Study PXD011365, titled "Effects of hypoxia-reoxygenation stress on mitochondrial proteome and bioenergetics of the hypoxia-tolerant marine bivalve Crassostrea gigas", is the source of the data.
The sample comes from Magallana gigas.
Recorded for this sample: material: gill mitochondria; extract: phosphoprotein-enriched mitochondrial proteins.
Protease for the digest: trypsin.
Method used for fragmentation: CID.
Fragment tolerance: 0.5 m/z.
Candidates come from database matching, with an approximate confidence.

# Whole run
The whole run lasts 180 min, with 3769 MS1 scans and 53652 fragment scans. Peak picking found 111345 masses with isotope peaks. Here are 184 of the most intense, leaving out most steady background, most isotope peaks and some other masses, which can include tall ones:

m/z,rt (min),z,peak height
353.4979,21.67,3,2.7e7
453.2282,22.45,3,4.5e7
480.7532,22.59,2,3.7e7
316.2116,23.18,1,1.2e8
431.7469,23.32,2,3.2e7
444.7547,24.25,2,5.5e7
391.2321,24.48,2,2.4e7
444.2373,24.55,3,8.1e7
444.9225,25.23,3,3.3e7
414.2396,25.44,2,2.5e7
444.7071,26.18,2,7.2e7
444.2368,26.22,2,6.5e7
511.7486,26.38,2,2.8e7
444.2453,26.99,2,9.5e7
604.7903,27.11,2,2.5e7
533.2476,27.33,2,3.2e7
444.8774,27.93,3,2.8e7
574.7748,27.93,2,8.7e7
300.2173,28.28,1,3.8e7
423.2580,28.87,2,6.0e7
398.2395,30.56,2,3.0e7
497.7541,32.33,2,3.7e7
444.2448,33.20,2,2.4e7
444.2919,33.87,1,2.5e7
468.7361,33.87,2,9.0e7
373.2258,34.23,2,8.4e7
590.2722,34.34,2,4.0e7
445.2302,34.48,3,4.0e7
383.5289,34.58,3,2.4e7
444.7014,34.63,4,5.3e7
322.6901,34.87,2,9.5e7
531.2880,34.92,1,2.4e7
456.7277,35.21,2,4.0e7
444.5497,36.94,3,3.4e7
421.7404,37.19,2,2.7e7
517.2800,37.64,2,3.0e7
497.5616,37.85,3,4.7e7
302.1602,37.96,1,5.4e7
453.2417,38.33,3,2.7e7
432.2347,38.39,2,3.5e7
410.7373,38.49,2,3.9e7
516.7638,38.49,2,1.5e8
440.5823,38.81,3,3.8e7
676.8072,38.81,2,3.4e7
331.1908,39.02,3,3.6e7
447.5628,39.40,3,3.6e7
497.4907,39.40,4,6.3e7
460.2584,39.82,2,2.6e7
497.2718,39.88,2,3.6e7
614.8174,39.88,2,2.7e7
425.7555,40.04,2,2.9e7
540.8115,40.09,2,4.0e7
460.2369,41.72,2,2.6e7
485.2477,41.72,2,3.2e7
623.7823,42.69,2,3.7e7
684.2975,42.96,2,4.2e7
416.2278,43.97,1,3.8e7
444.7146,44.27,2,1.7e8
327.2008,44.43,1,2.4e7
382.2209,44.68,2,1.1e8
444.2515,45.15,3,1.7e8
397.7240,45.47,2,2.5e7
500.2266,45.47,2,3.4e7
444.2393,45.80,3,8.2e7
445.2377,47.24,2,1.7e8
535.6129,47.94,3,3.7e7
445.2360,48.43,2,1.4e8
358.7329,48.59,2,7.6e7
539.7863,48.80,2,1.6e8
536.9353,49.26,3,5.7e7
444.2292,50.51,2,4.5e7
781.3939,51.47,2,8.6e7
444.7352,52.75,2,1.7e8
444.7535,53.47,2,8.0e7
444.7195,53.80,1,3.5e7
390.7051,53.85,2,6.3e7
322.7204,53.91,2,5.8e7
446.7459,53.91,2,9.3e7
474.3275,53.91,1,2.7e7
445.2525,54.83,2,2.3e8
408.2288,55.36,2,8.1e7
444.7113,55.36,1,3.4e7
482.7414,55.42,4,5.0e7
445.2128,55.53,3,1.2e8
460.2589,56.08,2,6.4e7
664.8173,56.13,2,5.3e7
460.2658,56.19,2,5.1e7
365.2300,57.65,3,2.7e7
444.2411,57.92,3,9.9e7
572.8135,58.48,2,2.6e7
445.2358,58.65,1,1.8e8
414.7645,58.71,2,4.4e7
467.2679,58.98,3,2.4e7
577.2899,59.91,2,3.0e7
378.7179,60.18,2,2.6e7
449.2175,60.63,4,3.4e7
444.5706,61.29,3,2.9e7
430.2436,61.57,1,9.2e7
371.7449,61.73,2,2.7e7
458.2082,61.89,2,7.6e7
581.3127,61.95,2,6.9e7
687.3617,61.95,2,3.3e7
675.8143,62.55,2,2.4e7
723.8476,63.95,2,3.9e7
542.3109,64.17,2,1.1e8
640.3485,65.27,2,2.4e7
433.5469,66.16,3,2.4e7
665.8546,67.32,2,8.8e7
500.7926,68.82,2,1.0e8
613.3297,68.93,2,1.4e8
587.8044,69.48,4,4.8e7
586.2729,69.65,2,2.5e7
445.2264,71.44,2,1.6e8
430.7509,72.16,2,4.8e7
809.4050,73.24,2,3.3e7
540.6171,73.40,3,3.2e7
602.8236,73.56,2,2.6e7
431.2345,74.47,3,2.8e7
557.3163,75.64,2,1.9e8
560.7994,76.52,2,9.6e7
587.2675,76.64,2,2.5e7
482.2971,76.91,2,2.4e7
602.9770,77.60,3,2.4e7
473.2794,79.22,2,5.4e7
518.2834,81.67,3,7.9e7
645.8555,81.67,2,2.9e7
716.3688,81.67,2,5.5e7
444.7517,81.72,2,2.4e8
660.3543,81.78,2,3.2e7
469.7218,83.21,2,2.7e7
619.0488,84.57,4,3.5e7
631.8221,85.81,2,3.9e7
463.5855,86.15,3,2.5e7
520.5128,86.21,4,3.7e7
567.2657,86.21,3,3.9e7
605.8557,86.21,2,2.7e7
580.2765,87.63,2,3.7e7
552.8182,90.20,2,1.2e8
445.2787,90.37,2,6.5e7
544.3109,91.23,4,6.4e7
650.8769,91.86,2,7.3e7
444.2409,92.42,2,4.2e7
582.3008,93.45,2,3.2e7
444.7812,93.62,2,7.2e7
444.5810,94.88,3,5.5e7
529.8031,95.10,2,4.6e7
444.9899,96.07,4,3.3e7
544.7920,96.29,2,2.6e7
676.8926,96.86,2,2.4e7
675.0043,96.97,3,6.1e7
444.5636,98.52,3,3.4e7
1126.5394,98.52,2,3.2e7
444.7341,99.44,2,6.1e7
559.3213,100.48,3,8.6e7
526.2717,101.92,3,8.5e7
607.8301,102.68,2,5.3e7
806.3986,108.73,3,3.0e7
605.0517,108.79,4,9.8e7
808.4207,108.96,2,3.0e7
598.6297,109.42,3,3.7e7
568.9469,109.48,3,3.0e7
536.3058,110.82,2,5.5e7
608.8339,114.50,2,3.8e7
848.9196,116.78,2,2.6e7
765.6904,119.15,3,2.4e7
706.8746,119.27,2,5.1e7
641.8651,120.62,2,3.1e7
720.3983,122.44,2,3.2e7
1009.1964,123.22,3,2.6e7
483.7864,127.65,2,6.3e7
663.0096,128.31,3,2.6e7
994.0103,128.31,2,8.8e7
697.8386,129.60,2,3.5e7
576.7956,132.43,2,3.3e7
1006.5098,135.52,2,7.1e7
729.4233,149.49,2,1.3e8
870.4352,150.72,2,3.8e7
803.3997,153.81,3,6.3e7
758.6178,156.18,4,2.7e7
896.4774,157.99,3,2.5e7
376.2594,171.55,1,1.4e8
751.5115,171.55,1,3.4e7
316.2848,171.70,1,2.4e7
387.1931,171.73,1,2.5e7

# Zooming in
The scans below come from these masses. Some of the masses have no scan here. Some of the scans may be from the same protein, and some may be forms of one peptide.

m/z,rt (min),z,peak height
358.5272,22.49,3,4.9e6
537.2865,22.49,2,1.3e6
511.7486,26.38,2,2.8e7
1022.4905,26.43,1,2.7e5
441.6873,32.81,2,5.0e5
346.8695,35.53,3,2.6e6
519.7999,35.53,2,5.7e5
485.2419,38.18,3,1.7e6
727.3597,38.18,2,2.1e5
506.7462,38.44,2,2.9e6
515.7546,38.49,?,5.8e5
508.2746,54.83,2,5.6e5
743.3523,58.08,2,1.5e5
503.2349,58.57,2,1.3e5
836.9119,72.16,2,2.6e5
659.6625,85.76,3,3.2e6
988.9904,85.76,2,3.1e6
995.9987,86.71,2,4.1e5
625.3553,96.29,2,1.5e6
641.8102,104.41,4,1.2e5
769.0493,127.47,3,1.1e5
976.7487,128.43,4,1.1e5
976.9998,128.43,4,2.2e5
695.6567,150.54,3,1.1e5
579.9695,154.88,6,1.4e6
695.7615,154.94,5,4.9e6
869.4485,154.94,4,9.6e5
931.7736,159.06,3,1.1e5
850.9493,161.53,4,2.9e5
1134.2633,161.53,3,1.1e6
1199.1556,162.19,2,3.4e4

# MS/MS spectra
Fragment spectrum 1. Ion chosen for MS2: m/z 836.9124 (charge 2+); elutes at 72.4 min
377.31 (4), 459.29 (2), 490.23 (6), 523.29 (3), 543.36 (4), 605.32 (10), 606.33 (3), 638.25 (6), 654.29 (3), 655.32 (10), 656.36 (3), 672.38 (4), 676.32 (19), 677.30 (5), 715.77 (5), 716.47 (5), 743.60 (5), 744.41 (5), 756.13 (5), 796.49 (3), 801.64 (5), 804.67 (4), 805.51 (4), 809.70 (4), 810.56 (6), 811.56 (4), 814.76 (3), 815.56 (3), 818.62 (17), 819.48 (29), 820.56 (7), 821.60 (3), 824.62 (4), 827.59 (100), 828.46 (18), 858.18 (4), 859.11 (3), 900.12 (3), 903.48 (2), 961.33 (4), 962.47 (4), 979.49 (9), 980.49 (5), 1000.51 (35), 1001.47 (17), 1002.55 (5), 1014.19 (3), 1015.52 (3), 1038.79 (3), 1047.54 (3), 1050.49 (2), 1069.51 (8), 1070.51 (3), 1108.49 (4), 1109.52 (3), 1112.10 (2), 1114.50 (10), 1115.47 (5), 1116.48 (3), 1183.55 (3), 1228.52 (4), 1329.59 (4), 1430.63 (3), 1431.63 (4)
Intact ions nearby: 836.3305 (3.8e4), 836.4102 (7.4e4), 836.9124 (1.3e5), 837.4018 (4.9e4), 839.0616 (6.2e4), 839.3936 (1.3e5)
Fragment matches: 377.31 y3, 490.23 y4, 605.32 y5, 606.33 y5 M+1, 655.32 b6-H2O, 676.32 y6, 677.30 y6 M+1, 827.59 precursor-H2O++, 903.48 y8, 979.49 b9-H2O, 1000.51 y9, 1001.47 y9 M+1, 1050.49 b10-H2O, 1114.50 y10, 1115.47 y10 M+1, 1183.55 b11, 1228.52 y11, 1329.59 y12, 1430.63 y13
Best hit: Q(+0.98)LTTNNPNIADLSDR (0.85); or something unlisted (0.15)
Source protein: Mitochondria-eating protein C-terminal domain-containing protein (A0A8W8LDX3, Magallana gigas)

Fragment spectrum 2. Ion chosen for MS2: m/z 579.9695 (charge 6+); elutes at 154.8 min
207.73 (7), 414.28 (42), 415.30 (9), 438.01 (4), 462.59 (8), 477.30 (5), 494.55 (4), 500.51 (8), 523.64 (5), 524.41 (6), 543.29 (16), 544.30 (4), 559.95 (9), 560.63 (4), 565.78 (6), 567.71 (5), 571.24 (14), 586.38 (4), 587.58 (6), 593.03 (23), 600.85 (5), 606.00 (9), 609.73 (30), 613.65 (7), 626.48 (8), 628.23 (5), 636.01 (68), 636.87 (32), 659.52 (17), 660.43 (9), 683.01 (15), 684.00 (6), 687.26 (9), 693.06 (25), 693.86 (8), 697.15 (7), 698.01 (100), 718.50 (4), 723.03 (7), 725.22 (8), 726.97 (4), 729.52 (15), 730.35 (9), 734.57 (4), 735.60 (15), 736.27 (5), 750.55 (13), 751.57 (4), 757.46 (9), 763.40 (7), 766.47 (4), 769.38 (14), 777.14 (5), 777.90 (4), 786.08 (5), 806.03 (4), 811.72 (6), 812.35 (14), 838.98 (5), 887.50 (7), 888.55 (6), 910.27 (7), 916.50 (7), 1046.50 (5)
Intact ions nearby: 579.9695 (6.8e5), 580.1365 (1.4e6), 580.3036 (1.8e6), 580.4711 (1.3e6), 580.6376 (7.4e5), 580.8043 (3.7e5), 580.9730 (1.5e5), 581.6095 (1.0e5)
Fragment matches: 414.28 y4, 415.30 y4 M+1, 543.29 y5, 544.30 y5 M+1, 593.03 b15+++, 636.01 b16+++, 659.52 b17+++, 693.06 y12++, 698.01 b18+++, 729.52 y6, 730.35 y6 M+1, 735.60 b19+++, 750.55 y13++, 769.38 b20+++
Best hit: LKELC(+57.02)PDAKHELELVEADLTKPESWEPAVK (0.90)
Source protein: NAD-dependent epimerase/dehydratase domain-containing protein (A0A8W8IFN0, Magallana gigas)

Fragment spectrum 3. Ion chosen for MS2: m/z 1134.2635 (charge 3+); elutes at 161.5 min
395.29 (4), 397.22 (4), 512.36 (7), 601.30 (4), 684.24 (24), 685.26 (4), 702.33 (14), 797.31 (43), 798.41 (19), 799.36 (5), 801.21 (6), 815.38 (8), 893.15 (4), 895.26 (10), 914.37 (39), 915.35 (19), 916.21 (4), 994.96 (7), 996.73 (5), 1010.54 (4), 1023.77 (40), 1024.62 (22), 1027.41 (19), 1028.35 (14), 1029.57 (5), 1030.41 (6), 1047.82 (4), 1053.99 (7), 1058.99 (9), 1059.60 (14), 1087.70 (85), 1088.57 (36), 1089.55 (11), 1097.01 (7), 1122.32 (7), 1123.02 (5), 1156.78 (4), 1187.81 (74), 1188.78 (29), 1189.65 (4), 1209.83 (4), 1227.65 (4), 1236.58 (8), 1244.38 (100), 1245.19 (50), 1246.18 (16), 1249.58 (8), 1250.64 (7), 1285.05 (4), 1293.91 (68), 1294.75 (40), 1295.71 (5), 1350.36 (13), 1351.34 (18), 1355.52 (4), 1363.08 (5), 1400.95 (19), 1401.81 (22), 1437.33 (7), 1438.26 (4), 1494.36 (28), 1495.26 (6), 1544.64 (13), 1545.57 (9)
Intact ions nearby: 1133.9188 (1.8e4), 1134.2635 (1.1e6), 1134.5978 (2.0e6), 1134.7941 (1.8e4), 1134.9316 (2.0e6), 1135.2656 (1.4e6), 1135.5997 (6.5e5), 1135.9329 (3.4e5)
Fragment matches: 395.29 y3, 397.22 b4-H2O, 601.30 b6, 684.24 b7-H2O, 685.26 b7-H2O M+1, 702.33 b7, 797.31 b8-H2O, 798.41 b8-H2O M+1, 815.38 b8, 893.15 y15++, 914.37 b9, 915.35 b9 M+1, 994.96 y17++, 1023.77 y18++, 1027.41 b10, 1028.35 b10 M+1, 1058.99 y19++, 1087.70 y20++, 1187.81 y22++, 1227.65 b12, 1244.38 y23++, 1249.58 y10, 1250.64 y10 M+1, 1293.91 y24++, 1350.36 y25++, 1355.52 b14, 1400.95 y26++, 1544.64 y29++
Best hit: (+42.01)-AEATDATLVLVTGAGGFIATHIVKQLQEEGYR (0.99)
Source protein: NAD-dependent epimerase/dehydratase domain-containing protein (A0A8W8IFN0, Magallana gigas)

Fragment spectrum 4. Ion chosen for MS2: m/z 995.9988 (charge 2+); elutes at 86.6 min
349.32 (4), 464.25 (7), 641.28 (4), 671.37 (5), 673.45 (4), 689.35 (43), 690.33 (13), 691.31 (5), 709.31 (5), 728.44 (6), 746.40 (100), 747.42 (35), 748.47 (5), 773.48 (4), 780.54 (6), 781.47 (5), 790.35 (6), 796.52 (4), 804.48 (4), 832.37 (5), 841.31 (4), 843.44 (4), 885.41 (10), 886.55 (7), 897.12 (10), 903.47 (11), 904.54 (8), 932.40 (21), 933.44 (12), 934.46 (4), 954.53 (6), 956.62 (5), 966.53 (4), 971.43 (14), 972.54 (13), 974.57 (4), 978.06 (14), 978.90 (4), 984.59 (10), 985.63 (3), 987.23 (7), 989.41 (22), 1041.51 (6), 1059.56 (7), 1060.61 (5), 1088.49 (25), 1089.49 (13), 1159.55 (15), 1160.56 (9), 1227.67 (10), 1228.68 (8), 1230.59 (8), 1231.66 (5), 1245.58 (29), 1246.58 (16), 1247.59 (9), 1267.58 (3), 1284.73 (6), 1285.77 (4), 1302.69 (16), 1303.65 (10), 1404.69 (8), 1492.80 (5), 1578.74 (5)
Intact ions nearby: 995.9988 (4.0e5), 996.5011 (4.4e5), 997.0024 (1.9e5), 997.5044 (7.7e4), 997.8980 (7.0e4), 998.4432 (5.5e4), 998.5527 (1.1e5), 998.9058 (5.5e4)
Fragment matches: 349.32 y3, 464.25 y4, 671.37 y7-H2O, 689.35 y7, 690.33 y7 M+1, 746.40 y8, 747.42 y8 M+1, 804.48 a8, 832.37 b8, 885.41 b9-H2O, 886.55 b9-H2O M+1, 897.12 y18++, 903.47 b9, 904.54 b9 M+1, 932.40 y9, 933.44 y9 M+1, 971.43 y10-H2O, 974.57 a10, 984.59 b10-H2O, 985.63 b10-H2O M+1, 989.41 y10, 1041.51 b11-H2O, 1059.56 b11, 1060.61 b11 M+1, 1088.49 y11, 1089.49 y11 M+1, 1159.55 y12, 1160.56 y12 M+1, 1227.67 b12-H2O, 1228.68 b12-H2O M+1, 1230.59 y13, 1231.66 y13 M+1, 1245.58 b12, 1246.58 b12 M+1, 1284.73 b13-H2O, 1285.77 b13-H2O M+1, 1302.69 b13, 1303.65 b13 M+1, 1404.69 y14, 1578.74 y16
Best hit: VVLTSSC(+71.04)AAVGWGPGADTTK (0.75); or something unlisted (0.25)
Source protein: NAD-dependent epimerase/dehydratase domain-containing protein (A0A8W8IFN0, Magallana gigas), if the peptide is right

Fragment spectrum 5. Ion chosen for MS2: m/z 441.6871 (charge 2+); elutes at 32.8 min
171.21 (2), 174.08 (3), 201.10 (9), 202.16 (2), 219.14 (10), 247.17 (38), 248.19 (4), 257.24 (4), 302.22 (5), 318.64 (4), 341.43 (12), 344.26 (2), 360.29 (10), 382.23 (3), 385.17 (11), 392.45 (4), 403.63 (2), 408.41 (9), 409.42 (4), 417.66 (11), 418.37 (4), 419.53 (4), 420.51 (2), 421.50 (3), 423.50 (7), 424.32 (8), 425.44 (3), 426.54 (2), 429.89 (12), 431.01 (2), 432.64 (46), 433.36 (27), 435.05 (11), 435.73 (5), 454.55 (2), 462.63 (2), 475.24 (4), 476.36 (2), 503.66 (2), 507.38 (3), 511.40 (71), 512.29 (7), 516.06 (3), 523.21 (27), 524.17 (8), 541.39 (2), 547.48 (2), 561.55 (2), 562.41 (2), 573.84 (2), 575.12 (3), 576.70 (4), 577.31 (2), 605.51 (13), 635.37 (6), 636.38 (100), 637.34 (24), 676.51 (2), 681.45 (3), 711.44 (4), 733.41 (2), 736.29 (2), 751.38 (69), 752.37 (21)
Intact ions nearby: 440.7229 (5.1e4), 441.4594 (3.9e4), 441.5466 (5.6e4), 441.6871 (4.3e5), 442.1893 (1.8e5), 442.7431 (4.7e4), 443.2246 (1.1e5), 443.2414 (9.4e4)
Fragment matches: 219.14 a2, 247.17 b2, 360.29 b3, 408.41 y3, 432.64 precursor-H2O++, 475.24 b4, 523.21 y4, 524.17 y4 M+1, 635.37 b5, 636.38 y5, 637.34 y5 M+1, 733.41 y6-H2O, 736.29 b6, 751.38 y6, 752.37 y6 M+1
Best hit: MDLDC(+57.02)TK (0.99)
Source protein: Peroxiredoxin-5 (CGI_10017617, K1PVC4, Magallana gigas)

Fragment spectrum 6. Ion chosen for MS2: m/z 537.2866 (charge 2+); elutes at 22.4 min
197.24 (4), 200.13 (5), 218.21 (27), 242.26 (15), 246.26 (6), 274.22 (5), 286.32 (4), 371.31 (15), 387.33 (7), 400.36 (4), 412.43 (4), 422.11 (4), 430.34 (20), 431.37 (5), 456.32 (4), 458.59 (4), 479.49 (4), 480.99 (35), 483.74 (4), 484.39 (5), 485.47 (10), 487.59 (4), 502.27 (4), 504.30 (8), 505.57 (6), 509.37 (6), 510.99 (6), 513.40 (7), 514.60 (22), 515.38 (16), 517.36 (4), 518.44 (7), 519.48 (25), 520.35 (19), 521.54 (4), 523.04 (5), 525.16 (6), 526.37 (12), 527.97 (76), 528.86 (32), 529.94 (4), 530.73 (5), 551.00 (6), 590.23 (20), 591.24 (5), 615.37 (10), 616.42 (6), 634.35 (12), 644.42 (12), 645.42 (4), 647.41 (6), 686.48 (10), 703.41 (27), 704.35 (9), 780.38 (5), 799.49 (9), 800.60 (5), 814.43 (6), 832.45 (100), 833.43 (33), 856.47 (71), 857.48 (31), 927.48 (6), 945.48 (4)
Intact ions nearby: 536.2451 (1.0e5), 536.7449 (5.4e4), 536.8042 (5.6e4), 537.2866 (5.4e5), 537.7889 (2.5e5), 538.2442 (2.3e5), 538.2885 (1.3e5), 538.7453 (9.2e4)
Fragment matches: 200.13 y2-H2O, 218.21 y2, 242.26 b2, 371.31 b3, 430.34 y4, 431.37 y4 M+1, 480.99 y8++, 484.39 b4, 527.97 precursor-H2O++, 590.23 y5, 591.24 y5 M+1, 644.42 b5, 645.42 b5 M+1, 703.41 y6, 704.35 y6 M+1, 814.43 y7-H2O, 832.45 y7, 833.43 y7 M+1, 856.47 b7, 857.48 b7 M+1, 927.48 b8
Best hit: LKELC(+57.02)PDAK (0.99)
Source protein: NAD-dependent epimerase/dehydratase domain-containing protein (A0A8W8IFN0, Magallana gigas)

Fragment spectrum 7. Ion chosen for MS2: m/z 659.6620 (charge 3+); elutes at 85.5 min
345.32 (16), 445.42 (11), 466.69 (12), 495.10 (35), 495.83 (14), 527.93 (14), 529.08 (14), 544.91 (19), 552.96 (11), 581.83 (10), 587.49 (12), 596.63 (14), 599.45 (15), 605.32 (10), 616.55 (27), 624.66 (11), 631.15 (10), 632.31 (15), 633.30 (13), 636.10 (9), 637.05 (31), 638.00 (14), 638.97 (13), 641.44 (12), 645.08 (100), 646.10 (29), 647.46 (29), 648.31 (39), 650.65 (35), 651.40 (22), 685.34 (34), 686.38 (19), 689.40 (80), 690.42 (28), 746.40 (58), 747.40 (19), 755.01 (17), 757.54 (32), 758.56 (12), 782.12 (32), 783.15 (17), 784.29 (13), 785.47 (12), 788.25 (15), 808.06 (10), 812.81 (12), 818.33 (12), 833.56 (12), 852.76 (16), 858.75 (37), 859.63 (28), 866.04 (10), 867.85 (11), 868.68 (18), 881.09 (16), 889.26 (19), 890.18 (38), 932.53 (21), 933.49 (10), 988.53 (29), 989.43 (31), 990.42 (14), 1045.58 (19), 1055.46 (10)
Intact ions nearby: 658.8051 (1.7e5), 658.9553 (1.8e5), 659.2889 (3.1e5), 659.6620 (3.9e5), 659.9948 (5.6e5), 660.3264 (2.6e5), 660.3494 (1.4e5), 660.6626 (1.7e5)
Fragment matches: 345.32 y7++, 495.10 b10++ or y10++, 544.91 y11++, 616.55 b12++, 645.08 b13++, 689.40 y7, 690.42 y7 M+1, 746.40 y8, 757.54 b16++, 833.56 y17++, 890.18 y18++, 932.53 y9, 933.49 y9 M+1, 988.53 b10, 989.43 y10, 990.42 y10 M+1, 1045.58 b11
Best hit: VVLTSSC(+57.02)AAVGWGPGADTTK (0.99)
Source protein: NAD-dependent epimerase/dehydratase domain-containing protein (A0A8W8IFN0, Magallana gigas)

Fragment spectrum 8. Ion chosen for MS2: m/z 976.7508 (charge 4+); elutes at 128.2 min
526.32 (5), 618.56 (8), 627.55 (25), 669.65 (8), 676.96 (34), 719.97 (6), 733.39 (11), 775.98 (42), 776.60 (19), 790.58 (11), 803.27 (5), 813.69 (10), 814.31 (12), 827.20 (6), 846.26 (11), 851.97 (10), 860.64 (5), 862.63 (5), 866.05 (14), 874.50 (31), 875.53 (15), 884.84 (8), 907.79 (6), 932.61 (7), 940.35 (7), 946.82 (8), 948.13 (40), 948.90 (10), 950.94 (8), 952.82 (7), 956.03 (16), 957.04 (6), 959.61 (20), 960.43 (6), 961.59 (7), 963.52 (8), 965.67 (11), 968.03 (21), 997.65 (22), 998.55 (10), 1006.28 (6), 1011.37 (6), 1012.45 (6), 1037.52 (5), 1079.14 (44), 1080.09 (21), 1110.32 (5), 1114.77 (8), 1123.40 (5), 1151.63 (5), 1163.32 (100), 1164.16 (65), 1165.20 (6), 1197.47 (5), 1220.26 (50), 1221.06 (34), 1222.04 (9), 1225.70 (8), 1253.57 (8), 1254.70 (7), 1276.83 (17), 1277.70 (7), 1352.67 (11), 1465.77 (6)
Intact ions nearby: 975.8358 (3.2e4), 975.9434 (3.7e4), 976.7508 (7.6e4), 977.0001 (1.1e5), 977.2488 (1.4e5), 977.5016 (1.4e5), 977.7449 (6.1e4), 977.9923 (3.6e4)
Fragment matches: 627.55 b11++, 676.96 b12++, 733.39 b13++, 775.98 y22+++, 790.58 b14++, 827.20 b7, 846.26 y16++, 874.50 b16++ or y17++, 940.35 b8, 948.13 y18++, 956.03 b17++, 997.65 y19++, 1079.14 y20++ or b19++, 1114.77 y21++, 1123.40 y10, 1163.32 y22++, 1220.26 y23++, 1225.70 a11, 1253.57 b11, 1254.70 b11 M+1, 1276.83 y24++, 1352.67 b12, 1465.77 b13
Best hit: ELPDEDKIELAVINPAYVM(+15.99)GPVINGSMSTSSEVVKR (0.50); or ELPDEDKIELAVINPAYVMGPVINGSM(+15.99)STSSEVVKR (0.40)
The fragments leave the site open.
Source protein: NAD-dependent epimerase/dehydratase domain-containing protein (A0A8W8IFN0, Magallana gigas)

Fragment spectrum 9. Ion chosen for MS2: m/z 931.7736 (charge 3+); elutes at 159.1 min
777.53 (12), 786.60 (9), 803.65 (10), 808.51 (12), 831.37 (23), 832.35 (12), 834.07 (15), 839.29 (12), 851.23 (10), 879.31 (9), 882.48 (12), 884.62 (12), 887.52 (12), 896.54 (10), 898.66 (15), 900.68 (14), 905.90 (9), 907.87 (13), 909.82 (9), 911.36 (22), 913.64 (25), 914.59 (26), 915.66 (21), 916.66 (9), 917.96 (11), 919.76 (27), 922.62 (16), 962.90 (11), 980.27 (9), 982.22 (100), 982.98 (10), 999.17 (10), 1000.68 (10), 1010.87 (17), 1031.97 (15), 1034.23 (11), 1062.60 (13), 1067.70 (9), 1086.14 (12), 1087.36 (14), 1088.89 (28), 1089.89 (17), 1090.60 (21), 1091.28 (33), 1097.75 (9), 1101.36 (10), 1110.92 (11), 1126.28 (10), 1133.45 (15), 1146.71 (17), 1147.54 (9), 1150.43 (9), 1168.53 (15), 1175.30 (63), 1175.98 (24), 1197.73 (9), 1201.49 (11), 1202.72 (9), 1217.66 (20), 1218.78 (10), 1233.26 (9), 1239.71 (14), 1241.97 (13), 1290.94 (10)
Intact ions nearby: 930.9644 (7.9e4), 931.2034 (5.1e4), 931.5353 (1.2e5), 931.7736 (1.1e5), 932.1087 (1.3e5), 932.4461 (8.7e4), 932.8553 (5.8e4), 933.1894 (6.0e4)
Fragment matches: 786.60 y7, 831.37 b8, 832.35 b8 M+1, 887.52 y8, 982.22 y19++, 1146.71 y22++, 1175.30 y23++, 1239.71 y24++
Best hit: (+42.01)-SDAEGDDVPVVSGGSMDVFTAVQEVLK (0.90)
Source protein: 40S ribosomal protein S12 (CGI_10028202, K1R8C6, Magallana gigas)

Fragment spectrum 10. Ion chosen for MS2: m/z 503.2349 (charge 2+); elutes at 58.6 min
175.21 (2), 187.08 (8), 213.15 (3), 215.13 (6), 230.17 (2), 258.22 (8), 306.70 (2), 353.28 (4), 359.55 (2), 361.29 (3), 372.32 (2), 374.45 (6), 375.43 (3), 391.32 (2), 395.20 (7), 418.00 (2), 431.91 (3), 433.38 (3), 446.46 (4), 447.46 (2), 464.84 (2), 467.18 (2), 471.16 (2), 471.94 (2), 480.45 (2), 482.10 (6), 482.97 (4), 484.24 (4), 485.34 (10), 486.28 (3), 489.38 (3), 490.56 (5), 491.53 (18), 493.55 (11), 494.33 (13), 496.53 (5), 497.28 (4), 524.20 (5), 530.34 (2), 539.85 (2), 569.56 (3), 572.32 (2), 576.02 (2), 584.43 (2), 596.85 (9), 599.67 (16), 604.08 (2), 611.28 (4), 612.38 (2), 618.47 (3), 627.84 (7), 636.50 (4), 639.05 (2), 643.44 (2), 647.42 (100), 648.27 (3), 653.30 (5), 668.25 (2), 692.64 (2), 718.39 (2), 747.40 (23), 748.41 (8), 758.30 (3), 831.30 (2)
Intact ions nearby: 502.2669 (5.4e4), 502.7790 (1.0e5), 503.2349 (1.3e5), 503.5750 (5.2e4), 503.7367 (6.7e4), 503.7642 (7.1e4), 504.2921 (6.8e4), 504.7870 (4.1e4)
Fragment matches: 175.21 y1, 353.28 b3, 395.20 y3, 494.33 precursor-H2O++, 524.20 y4, 611.28 b5, 612.38 b5 M+1, 653.30 y5, 668.25 b6
Best hit: (-17.03)-QLQEEGYR (0.90)
Source protein: NAD-dependent epimerase/dehydratase domain-containing protein (A0A8W8IFN0, Magallana gigas)

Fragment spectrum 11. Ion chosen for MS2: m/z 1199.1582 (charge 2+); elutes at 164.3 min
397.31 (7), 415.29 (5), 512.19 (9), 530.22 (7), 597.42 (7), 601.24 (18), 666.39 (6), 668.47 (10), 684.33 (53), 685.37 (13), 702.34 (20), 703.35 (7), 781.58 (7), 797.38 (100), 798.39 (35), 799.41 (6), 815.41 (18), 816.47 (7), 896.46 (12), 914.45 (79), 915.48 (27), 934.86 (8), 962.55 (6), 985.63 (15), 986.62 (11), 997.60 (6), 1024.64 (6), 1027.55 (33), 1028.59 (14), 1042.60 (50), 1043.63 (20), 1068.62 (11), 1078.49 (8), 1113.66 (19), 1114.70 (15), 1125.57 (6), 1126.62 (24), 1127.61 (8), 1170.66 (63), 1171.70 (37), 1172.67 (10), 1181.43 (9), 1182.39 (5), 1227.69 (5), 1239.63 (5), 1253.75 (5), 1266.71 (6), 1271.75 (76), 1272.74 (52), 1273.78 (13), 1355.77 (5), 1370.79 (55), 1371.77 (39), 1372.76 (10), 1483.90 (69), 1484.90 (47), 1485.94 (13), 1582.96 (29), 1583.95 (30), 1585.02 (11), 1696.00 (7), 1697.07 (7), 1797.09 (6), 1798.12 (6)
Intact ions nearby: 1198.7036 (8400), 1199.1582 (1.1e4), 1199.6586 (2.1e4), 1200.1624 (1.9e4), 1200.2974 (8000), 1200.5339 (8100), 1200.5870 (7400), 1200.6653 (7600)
Against scan 3, the neutral mass is about 1003.47 Da lighter. The peaks in common include scan 3's b6, b7, b8, b9, b10, b12 and b14.
Fragment matches: 397.31 b4-H2O, 415.29 b4, 512.19 b5-H2O, 530.22 b5, 597.42 y5, 601.24 b6, 668.47 y6, 684.33 b7-H2O, 685.37 b7-H2O M+1, 702.34 b7, 703.35 b7 M+1, 781.58 y7, 797.38 b8-H2O, 798.39 b8-H2O M+1, 815.41 b8, 816.47 b8 M+1, 896.46 b9-H2O, 914.45 b9, 915.48 b9 M+1, 934.86 y19++, 985.63 y9, 986.62 y9 M+1, 1024.64 y10-H2O, 1027.55 b10, 1028.59 b10 M+1, 1042.60 y10, 1043.63 y10 M+1, 1113.66 y11, 1114.70 y11 M+1, 1126.62 b11, 1127.61 b11 M+1, 1170.66 y12, 1171.70 y12 M+1, 1227.69 b12, 1253.75 y13-H2O, 1266.71 b13-H2O, 1271.75 y13, 1272.74 y13 M+1, 1355.77 b14, 1370.79 y14, 1371.77 y14 M+1, 1483.90 y15, 1484.90 y15 M+1, 1582.96 y16, 1583.95 y16 M+1, 1696.00 y17, 1697.07 y17 M+1, 1797.09 y18, 1798.12 y18 M+1
Best hit: (+42.01)-AEATDATLVLVTGAGGFIATHIVK (0.99)
Source protein: NAD-dependent epimerase/dehydratase domain-containing protein (A0A8W8IFN0, Magallana gigas)

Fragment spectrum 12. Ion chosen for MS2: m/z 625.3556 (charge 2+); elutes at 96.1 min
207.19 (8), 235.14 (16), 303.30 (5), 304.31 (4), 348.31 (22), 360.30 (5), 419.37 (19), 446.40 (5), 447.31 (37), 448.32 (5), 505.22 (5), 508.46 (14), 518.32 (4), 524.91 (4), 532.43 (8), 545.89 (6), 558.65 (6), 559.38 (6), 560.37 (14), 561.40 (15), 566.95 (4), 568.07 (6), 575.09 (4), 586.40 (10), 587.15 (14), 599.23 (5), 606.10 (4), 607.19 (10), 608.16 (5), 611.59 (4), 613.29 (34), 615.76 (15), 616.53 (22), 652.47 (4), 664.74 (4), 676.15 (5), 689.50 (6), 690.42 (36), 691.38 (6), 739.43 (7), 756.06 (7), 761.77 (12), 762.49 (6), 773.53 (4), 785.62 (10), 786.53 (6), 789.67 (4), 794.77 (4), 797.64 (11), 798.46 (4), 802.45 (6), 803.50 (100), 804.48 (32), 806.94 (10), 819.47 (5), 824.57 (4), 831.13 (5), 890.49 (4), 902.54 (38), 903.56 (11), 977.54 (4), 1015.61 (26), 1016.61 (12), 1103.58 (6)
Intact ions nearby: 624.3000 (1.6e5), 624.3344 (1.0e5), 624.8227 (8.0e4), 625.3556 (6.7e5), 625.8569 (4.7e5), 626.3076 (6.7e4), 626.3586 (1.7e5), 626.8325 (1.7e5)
Fragment matches: 207.19 a2, 235.14 b2, 348.31 b3, 419.37 a4, 446.40 y4, 447.31 b4, 448.32 b4 M+1, 508.46 y9++, 532.43 a5, 560.37 b5, 561.40 y5, 616.53 precursor-H2O++, 689.50 b6, 690.42 y6, 691.38 y6 M+1, 803.50 y7, 902.54 y8, 903.56 y8 M+1, 1015.61 y9, 1016.61 y9 M+1, 1103.58 b10
Best hit: YALVIEDSVIK (0.99)
Source protein: Peroxiredoxin-5 (CGI_10017617, K1PVC4, Magallana gigas)

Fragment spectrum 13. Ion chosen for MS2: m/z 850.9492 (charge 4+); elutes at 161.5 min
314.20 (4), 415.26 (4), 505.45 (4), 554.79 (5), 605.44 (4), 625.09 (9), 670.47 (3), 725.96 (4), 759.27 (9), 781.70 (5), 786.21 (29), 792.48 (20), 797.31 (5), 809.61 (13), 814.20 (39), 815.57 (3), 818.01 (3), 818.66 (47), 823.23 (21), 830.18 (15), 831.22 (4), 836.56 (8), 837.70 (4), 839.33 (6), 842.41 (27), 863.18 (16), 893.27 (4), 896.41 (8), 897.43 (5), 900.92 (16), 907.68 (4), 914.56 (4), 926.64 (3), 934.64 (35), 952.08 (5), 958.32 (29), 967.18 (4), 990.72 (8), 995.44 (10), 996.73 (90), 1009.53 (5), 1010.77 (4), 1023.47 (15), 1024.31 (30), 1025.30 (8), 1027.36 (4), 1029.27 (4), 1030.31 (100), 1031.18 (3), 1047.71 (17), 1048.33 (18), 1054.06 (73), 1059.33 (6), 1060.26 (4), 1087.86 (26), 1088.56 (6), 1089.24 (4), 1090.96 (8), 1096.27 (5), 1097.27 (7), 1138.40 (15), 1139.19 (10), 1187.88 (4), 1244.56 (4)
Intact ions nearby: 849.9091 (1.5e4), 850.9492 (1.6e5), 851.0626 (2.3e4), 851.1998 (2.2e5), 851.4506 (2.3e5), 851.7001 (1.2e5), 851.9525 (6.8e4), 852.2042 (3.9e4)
The same neutral mass as scan 3, in a different charge state and at about the same time. Shared peaks include scan 3's b8, b9, y17++, y18++, y19++, y20++ and y22++.
Fragment matches: 314.20 b3, 415.26 b4, 759.27 y21+++, 792.48 y22+++, 797.31 b8-H2O, 815.57 b8, 830.18 y23+++, 863.18 y24+++, 896.41 b9-H2O, 897.43 b9-H2O M+1, 900.92 b19++ or y25+++, 914.56 b9, 934.64 y26+++, 958.32 y27+++ or y16-NH3++, 995.44 y17++, 1009.53 b10-H2O, 1023.47 y18++, 1030.31 y29+++, 1054.06 y30+++, 1059.33 y19++, 1087.86 y20++, 1138.40 y21++, 1187.88 y22++
Best hit: (+42.01)-AEATDATLVLVTGAGGFIATHIVKQLQEEGYR (0.99)
Source protein: NAD-dependent epimerase/dehydratase domain-containing protein (A0A8W8IFN0, Magallana gigas)

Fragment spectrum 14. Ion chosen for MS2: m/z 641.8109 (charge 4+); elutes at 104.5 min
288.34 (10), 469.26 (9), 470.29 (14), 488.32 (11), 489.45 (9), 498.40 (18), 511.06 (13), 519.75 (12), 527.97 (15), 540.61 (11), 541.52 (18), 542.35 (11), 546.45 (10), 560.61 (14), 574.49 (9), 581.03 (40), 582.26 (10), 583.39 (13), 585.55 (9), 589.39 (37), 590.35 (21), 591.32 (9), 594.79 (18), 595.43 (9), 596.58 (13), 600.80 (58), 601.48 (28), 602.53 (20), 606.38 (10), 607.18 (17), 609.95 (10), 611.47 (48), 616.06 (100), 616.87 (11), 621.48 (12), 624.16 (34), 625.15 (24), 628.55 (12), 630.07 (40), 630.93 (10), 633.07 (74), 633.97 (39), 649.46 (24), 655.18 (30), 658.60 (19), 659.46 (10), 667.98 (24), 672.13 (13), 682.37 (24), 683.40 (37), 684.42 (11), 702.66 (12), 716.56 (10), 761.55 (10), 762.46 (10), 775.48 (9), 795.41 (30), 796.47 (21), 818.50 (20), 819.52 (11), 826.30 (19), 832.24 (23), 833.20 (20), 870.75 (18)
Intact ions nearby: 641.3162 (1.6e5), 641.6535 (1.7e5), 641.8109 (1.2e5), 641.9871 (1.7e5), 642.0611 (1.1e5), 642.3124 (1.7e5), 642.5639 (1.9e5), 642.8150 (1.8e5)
Fragment matches: nothing assigned
Best hit: unidentified

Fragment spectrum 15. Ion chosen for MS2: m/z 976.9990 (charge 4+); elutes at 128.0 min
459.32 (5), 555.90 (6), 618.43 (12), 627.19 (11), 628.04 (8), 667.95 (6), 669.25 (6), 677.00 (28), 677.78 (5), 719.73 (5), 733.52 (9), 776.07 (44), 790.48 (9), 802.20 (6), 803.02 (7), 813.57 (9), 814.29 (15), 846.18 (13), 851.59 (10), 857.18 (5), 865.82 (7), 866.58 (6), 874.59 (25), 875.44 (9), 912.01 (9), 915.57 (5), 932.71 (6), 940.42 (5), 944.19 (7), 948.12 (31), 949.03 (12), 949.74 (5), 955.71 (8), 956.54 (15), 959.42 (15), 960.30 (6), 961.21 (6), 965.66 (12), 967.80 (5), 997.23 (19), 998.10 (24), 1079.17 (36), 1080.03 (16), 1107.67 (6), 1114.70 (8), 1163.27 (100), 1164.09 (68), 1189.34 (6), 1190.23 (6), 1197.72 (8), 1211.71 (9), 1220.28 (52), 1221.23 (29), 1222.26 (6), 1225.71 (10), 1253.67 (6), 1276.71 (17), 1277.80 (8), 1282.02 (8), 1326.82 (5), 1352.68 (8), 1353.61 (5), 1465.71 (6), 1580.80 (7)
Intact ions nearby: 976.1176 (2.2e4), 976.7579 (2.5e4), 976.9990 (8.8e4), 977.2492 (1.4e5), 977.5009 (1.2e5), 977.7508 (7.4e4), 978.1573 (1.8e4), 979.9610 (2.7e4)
Fragment matches: 627.19 b11++, 677.00 b12++, 733.52 b13++, 776.07 y22+++, 790.48 b14++, 846.18 y16++, 851.59 y24+++, 874.59 b16++ or y17++, 940.42 b8, 948.12 y18++, 1079.17 y20++ or b19++, 1114.70 y21++, 1163.27 y22++, 1220.28 y23++, 1225.71 a11, 1253.67 b11, 1276.71 y24++, 1352.68 b12, 1353.61 b12 M+1, 1465.71 b13
Best hit: ELPDEDKIELAVINPAYVM(+15.99)GPVINGSMSTSSEVVKR isolated at M+1 (0.25); or ELPDEDKIELAVIN(+0.98)PAYVM(+15.99)GPVINGSMSTSSEVVKR (0.10); or something unlisted (0.65)
Source protein: NAD-dependent epimerase/dehydratase domain-containing protein (A0A8W8IFN0, Magallana gigas), if the peptide is right

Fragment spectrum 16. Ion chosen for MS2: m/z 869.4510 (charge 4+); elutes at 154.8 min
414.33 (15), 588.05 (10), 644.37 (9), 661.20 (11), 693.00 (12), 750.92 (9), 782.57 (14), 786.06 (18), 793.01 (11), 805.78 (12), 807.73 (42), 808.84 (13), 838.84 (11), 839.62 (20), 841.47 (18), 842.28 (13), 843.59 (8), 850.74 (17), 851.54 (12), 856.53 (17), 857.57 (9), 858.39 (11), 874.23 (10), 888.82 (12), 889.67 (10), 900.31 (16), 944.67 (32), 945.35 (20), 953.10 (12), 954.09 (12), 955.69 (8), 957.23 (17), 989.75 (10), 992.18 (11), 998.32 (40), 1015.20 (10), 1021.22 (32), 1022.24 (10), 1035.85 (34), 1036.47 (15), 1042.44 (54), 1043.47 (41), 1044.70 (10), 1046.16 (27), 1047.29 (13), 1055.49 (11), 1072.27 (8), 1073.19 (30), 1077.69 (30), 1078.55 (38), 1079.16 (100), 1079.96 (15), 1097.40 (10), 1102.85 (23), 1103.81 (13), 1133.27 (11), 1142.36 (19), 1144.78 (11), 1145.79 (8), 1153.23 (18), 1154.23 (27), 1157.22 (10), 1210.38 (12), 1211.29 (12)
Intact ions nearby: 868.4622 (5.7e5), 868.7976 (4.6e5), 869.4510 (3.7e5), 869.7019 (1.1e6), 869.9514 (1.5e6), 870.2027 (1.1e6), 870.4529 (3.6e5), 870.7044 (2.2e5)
Fragment matches: 414.33 y4, 644.37 b5, 693.00 y12++, 782.57 b13++, 786.06 y14++, 807.73 y21+++, 838.84 b14++, 856.53 b7, 857.57 b7 M+1, 944.67 y25+++, 945.35 y8, 953.10 b16++, 1021.22 y18++, 1035.85 y27+++, 1042.44 y9, 1043.47 y9 M+1, 1046.16 b18++, 1055.49 b9, 1077.69 y19++, 1078.55 y28+++, 1102.85 b19++, 1142.36 y20++, 1153.23 b20++
Best hit: LKELC(+57.02)PDAKHELELVEADLTKPESWEPAVK (0.99)
Source protein: NAD-dependent epimerase/dehydratase domain-containing protein (A0A8W8IFN0, Magallana gigas)

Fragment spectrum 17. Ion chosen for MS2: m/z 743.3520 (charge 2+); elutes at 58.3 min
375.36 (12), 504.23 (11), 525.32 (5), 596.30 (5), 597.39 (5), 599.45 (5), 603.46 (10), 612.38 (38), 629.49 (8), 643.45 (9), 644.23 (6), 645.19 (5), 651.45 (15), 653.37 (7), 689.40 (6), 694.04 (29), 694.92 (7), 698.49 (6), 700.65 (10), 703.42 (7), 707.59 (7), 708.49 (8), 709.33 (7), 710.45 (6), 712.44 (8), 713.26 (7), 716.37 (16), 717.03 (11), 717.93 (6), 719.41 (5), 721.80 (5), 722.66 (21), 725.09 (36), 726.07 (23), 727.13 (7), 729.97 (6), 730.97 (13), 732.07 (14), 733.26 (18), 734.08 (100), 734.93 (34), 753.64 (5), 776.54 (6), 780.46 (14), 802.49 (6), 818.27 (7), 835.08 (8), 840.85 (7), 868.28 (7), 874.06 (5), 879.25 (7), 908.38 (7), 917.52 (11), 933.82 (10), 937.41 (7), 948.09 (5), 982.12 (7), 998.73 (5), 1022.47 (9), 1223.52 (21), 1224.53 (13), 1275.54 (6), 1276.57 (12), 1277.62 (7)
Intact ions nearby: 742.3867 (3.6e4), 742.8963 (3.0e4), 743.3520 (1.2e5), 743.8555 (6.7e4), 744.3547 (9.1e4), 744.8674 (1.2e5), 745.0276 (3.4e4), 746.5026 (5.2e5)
Fragment matches: 375.36 y3, 504.23 y4, 603.46 y10-H2O++, 612.38 y10++, 651.45 y5, 689.40 b6-NH3, 694.04 y11++, 734.08 precursor-H2O++, 780.46 y6, 818.27 b7-NH3, 908.38 y7, 1022.47 y8, 1223.52 y10, 1224.53 y10 M+1
Best hit: VYSNNQEFESIR (0.99)
Source protein: Ubiquitin carboxyl-terminal hydrolase 47 (CGI_10004725, K1PB73, Magallana gigas)

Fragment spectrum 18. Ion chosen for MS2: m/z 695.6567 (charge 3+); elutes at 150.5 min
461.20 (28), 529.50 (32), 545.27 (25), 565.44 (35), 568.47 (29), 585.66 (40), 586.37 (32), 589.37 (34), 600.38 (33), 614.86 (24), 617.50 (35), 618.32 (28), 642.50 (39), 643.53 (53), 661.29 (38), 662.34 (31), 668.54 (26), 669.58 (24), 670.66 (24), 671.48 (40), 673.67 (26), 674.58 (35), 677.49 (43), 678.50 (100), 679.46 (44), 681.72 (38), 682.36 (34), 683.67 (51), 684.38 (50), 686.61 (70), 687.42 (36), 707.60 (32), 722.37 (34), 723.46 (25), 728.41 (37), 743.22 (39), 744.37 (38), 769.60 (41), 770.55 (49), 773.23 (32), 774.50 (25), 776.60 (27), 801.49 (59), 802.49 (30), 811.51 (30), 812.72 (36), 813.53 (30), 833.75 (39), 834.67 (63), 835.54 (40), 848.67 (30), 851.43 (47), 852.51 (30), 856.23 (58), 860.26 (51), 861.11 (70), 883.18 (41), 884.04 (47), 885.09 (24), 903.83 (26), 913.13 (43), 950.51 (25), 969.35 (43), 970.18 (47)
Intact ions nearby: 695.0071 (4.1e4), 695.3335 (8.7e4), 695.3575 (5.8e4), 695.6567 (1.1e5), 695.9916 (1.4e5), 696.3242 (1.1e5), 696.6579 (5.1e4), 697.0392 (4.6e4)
Fragment matches: nothing assigned
Best hit: unassigned

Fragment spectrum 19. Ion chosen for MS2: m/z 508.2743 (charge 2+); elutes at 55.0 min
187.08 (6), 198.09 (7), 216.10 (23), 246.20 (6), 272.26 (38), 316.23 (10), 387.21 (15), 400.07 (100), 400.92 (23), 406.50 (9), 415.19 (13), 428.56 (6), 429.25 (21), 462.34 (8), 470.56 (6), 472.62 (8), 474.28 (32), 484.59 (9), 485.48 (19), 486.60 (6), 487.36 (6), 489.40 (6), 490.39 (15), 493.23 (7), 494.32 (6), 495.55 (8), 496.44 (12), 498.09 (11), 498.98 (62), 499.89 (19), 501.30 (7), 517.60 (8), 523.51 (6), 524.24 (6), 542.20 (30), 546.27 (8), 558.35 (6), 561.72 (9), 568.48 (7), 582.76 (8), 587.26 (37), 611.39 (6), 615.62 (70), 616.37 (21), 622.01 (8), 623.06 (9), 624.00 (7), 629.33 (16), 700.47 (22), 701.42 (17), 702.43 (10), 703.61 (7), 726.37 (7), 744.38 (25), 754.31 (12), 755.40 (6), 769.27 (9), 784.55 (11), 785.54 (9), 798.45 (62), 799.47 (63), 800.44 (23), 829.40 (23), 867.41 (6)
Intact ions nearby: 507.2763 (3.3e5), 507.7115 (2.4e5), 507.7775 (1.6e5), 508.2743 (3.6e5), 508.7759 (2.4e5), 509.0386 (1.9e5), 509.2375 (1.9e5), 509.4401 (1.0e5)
Fragment matches: 187.08 b2, 272.26 y2, 316.23 b3, 387.21 y3, 415.19 y7++, 429.25 b4, 474.28 y4, 498.98 precursor-H2O++, 524.24 b5-H2O, 542.20 b5, 587.26 y5, 611.39 b6-H2O, 629.33 b6, 700.47 y6, 726.37 b7-H2O, 744.38 b7, 829.40 y7
Best hit: SVEIISDPR (0.99)
Source protein: Succinyl-CoA:3-ketoacid-coenzyme A transferase 1, mitochondrial (CGI_10015241, K1QTU1, Magallana gigas)

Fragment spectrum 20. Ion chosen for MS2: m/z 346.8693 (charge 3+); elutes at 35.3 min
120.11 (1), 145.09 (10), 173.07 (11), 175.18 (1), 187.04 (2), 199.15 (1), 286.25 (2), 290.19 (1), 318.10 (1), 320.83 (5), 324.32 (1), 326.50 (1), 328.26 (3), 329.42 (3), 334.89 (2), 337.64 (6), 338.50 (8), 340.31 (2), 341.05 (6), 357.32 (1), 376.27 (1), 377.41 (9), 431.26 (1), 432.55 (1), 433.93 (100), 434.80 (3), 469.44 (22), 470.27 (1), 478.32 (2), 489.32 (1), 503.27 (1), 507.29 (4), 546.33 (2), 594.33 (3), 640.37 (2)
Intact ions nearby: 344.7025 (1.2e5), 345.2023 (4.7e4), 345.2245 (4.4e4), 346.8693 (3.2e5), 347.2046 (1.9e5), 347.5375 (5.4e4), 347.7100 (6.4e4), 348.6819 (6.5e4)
Fragment matches: 145.09 a2, 173.07 b2, 320.83 y6++, 341.05 precursor-H2O+++, 377.41 y7++, 433.93 y8++, 469.44 y9++
Best hit: TALIHDGLAK (0.99)
Source protein: 40S ribosomal protein S12 (CGI_10028202, K1R8C6, Magallana gigas)

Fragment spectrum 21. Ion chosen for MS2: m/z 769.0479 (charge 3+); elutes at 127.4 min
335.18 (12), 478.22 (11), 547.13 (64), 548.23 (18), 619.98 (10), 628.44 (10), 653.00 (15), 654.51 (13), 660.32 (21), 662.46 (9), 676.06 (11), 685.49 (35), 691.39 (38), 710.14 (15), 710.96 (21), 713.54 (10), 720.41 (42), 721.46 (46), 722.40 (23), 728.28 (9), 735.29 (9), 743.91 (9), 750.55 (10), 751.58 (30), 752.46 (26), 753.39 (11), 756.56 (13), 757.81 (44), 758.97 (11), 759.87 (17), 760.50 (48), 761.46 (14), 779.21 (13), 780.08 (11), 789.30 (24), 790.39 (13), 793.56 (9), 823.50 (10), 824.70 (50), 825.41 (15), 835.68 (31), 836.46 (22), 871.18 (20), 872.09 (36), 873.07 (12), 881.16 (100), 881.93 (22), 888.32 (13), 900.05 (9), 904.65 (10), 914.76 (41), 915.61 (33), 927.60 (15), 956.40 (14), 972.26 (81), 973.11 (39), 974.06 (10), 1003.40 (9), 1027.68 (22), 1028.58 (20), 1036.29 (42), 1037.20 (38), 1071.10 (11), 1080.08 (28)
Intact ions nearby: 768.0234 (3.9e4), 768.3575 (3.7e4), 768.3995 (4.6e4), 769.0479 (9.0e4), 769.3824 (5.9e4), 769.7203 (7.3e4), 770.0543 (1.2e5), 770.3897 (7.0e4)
Fragment matches: 335.18 a3, 478.22 b4, 628.44 y11++, 691.39 y19+++, 720.41 y6, 721.46 y13++, 779.21 y14++, 793.56 b15++, 835.68 y15++, 871.18 y16++, 914.76 y17++, 972.26 y18++, 1036.29 y19++
Best hit: FSQDSAIDGEHGDLIPYLLSK (0.99)
Source protein: Putative cytochrome P450 12b2, mitochondrial (CGI_10010987, K1Q357, Magallana gigas)

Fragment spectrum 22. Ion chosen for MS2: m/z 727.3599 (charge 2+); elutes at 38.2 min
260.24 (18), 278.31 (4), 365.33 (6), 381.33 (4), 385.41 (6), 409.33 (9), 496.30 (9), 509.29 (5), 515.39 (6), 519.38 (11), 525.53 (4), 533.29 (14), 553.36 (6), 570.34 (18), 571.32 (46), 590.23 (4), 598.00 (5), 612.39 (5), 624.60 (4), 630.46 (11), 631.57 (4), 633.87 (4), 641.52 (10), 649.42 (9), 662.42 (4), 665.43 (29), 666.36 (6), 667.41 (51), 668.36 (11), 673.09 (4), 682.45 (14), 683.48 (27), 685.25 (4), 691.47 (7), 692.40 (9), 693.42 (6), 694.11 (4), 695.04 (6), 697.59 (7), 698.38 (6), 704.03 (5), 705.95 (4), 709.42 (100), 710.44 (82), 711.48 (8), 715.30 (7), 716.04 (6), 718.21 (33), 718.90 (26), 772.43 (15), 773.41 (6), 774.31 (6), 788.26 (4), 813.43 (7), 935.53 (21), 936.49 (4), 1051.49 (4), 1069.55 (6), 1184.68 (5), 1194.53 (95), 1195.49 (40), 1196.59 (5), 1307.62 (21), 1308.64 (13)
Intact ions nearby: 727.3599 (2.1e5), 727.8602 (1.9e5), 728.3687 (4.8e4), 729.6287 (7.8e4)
Fragment matches: 260.24 y2, 385.41 b3, 496.30 b4-NH3, 519.38 y5, 641.52 b5, 665.43 y6-NH3, 666.36 y6-NH3 M+1, 682.45 y6, 718.21 precursor-H2O++, 772.43 b6, 773.41 b6 M+1, 813.43 y7, 935.53 b7, 936.49 b7 M+1, 1069.55 y9, 1184.68 y10, 1194.53 b10, 1195.49 b10 M+1, 1307.62 b11, 1308.64 b11 M+1
Best hit: IRDQQMYGSDLK (0.99)
Source protein: Regulator of nonsense transcripts 2 (CGI_10020993, K1QN99, Magallana gigas)

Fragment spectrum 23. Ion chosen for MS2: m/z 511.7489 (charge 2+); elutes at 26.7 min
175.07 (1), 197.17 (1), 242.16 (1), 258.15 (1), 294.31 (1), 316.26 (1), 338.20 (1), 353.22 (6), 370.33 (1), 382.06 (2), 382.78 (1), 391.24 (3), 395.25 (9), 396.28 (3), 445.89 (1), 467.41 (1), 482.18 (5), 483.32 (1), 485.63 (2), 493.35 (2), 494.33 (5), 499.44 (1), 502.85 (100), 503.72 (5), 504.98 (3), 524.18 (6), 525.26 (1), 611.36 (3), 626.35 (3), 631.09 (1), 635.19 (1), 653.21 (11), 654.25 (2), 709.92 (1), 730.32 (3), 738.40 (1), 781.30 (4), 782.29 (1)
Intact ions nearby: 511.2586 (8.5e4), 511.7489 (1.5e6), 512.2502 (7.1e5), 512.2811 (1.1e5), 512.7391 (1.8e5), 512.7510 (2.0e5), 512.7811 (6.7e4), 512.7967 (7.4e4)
Compared with scan 10, the neutral mass is about 17.03 Da heavier. Recurring here: scan 10's y3, y4 and y5.
Fragment matches: 353.22 b3-NH3, 391.24 y6++, 395.25 y3, 396.28 y3 M+1, 482.18 b4-NH3, 483.32 b4-NH3 M+1, 502.85 precursor-H2O++, 524.18 y4, 525.26 y4 M+1, 611.36 b5-NH3, 653.21 y5, 654.25 y5 M+1, 781.30 y6, 782.29 y6 M+1
Best hit: QLQEEGYR (0.99)
Source protein: NAD-dependent epimerase/dehydratase domain-containing protein (A0A8W8IFN0, Magallana gigas)

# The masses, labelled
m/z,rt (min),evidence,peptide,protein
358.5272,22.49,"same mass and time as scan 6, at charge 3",LKELC(+57.02)PDAK,NAD-dependent epimerase/dehydratase domain-containing protein (A0A8W8IFN0)
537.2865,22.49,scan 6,LKELC(+57.02)PDAK,NAD-dependent epimerase/dehydratase domain-containing protein (A0A8W8IFN0)
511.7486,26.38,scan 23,QLQEEGYR,NAD-dependent epimerase/dehydratase domain-containing protein (A0A8W8IFN0)
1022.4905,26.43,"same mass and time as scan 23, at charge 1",QLQEEGYR,NAD-dependent epimerase/dehydratase domain-containing protein (A0A8W8IFN0)
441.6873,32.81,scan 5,MDLDC(+57.02)TK,Peroxiredoxin-5 (K1PVC4)
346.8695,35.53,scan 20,TALIHDGLAK,40S ribosomal protein S12 (K1R8C6)
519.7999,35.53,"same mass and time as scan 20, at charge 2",TALIHDGLAK,40S ribosomal protein S12 (K1R8C6)
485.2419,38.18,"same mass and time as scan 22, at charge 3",IRDQQMYGSDLK,Regulator of nonsense transcripts 2 (K1QN99)
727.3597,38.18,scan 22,IRDQQMYGSDLK,Regulator of nonsense transcripts 2 (K1QN99)
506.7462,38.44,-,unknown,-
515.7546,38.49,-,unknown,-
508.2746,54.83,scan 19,SVEIISDPR,"Succinyl-CoA:3-ketoacid-coenzyme A transferase 1, mitochondrial (K1QTU1)"
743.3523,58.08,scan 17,VYSNNQEFESIR,Ubiquitin carboxyl-terminal hydrolase 47 (K1PB73)
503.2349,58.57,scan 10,(-17.03)-QLQEEGYR,NAD-dependent epimerase/dehydratase domain-containing protein (A0A8W8IFN0)
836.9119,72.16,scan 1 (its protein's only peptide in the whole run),Q(+0.98)LTTNNPNIADLSDR,Mitochondria-eating protein C-terminal domain-containing protein (A0A8W8LDX3) (rests on one peptide)
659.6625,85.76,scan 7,VVLTSSC(+57.02)AAVGWGPGADTTK,NAD-dependent epimerase/dehydratase domain-containing protein (A0A8W8IFN0)
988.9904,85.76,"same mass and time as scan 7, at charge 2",VVLTSSC(+57.02)AAVGWGPGADTTK,NAD-dependent epimerase/dehydratase domain-containing protein (A0A8W8IFN0)
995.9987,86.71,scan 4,VVLTSSC(+71.04)AAVGWGPGADTTK (uncertain),"NAD-dependent epimerase/dehydratase domain-containing protein (A0A8W8IFN0), if the peptide is right"
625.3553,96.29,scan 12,YALVIEDSVIK,Peroxiredoxin-5 (K1PVC4)
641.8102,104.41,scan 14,unknown,-
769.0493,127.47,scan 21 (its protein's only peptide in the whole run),FSQDSAIDGEHGDLIPYLLSK,"Putative cytochrome P450 12b2, mitochondrial (K1Q357) (rests on one peptide)"
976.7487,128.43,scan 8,ELPDEDKIELAVINPAYVM(+15.99)GPVINGSMSTSSEVVKR (site uncertain),NAD-dependent epimerase/dehydratase domain-containing protein (A0A8W8IFN0)
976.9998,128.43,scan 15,ELPDEDKIELAVINPAYVM(+15.99)GPVINGSMSTSSEVVKR isolated at M+1 (only a guess),"NAD-dependent epimerase/dehydratase domain-containing protein (A0A8W8IFN0), if the peptide is right"
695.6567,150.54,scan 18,unknown,-
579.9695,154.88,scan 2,LKELC(+57.02)PDAKHELELVEADLTKPESWEPAVK,NAD-dependent epimerase/dehydratase domain-containing protein (A0A8W8IFN0)
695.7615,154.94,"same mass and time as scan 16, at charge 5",LKELC(+57.02)PDAKHELELVEADLTKPESWEPAVK,NAD-dependent epimerase/dehydratase domain-containing protein (A0A8W8IFN0)
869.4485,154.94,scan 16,LKELC(+57.02)PDAKHELELVEADLTKPESWEPAVK,NAD-dependent epimerase/dehydratase domain-containing protein (A0A8W8IFN0)
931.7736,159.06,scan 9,(+42.01)-SDAEGDDVPVVSGGSMDVFTAVQEVLK,40S ribosomal protein S12 (K1R8C6)
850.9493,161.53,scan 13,(+42.01)-AEATDATLVLVTGAGGFIATHIVKQLQEEGYR,NAD-dependent epimerase/dehydratase domain-containing protein (A0A8W8IFN0)
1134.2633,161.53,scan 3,(+42.01)-AEATDATLVLVTGAGGFIATHIVKQLQEEGYR,NAD-dependent epimerase/dehydratase domain-containing protein (A0A8W8IFN0)
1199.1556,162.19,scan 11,(+42.01)-AEATDATLVLVTGAGGFIATHIVK,NAD-dependent epimerase/dehydratase domain-containing protein (A0A8W8IFN0)

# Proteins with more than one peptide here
- Scans 2, 3, 6, 7, 8, 10, 11, 13, 16 and 23: 7 peptides of NAD-dependent epimerase/dehydratase domain-containing protein (A0A8W8IFN0, Magallana gigas). These scans cover residues 106-137, 154-183, 230-249 and 282-317 of its 550 residues. Scans 4 and 15 may belong here too.
- Scans 5 and 12: 2 peptides of Peroxiredoxin-5 (CGI_10017617, K1PVC4, Magallana gigas). These scans cover residues 139-145 and 155-165 of its 194 residues.
- Scans 9 and 20: 2 peptides of 40S ribosomal protein S12 (CGI_10028202, K1R8C6, Magallana gigas). These scans cover residues 2-38 of its 137 residues.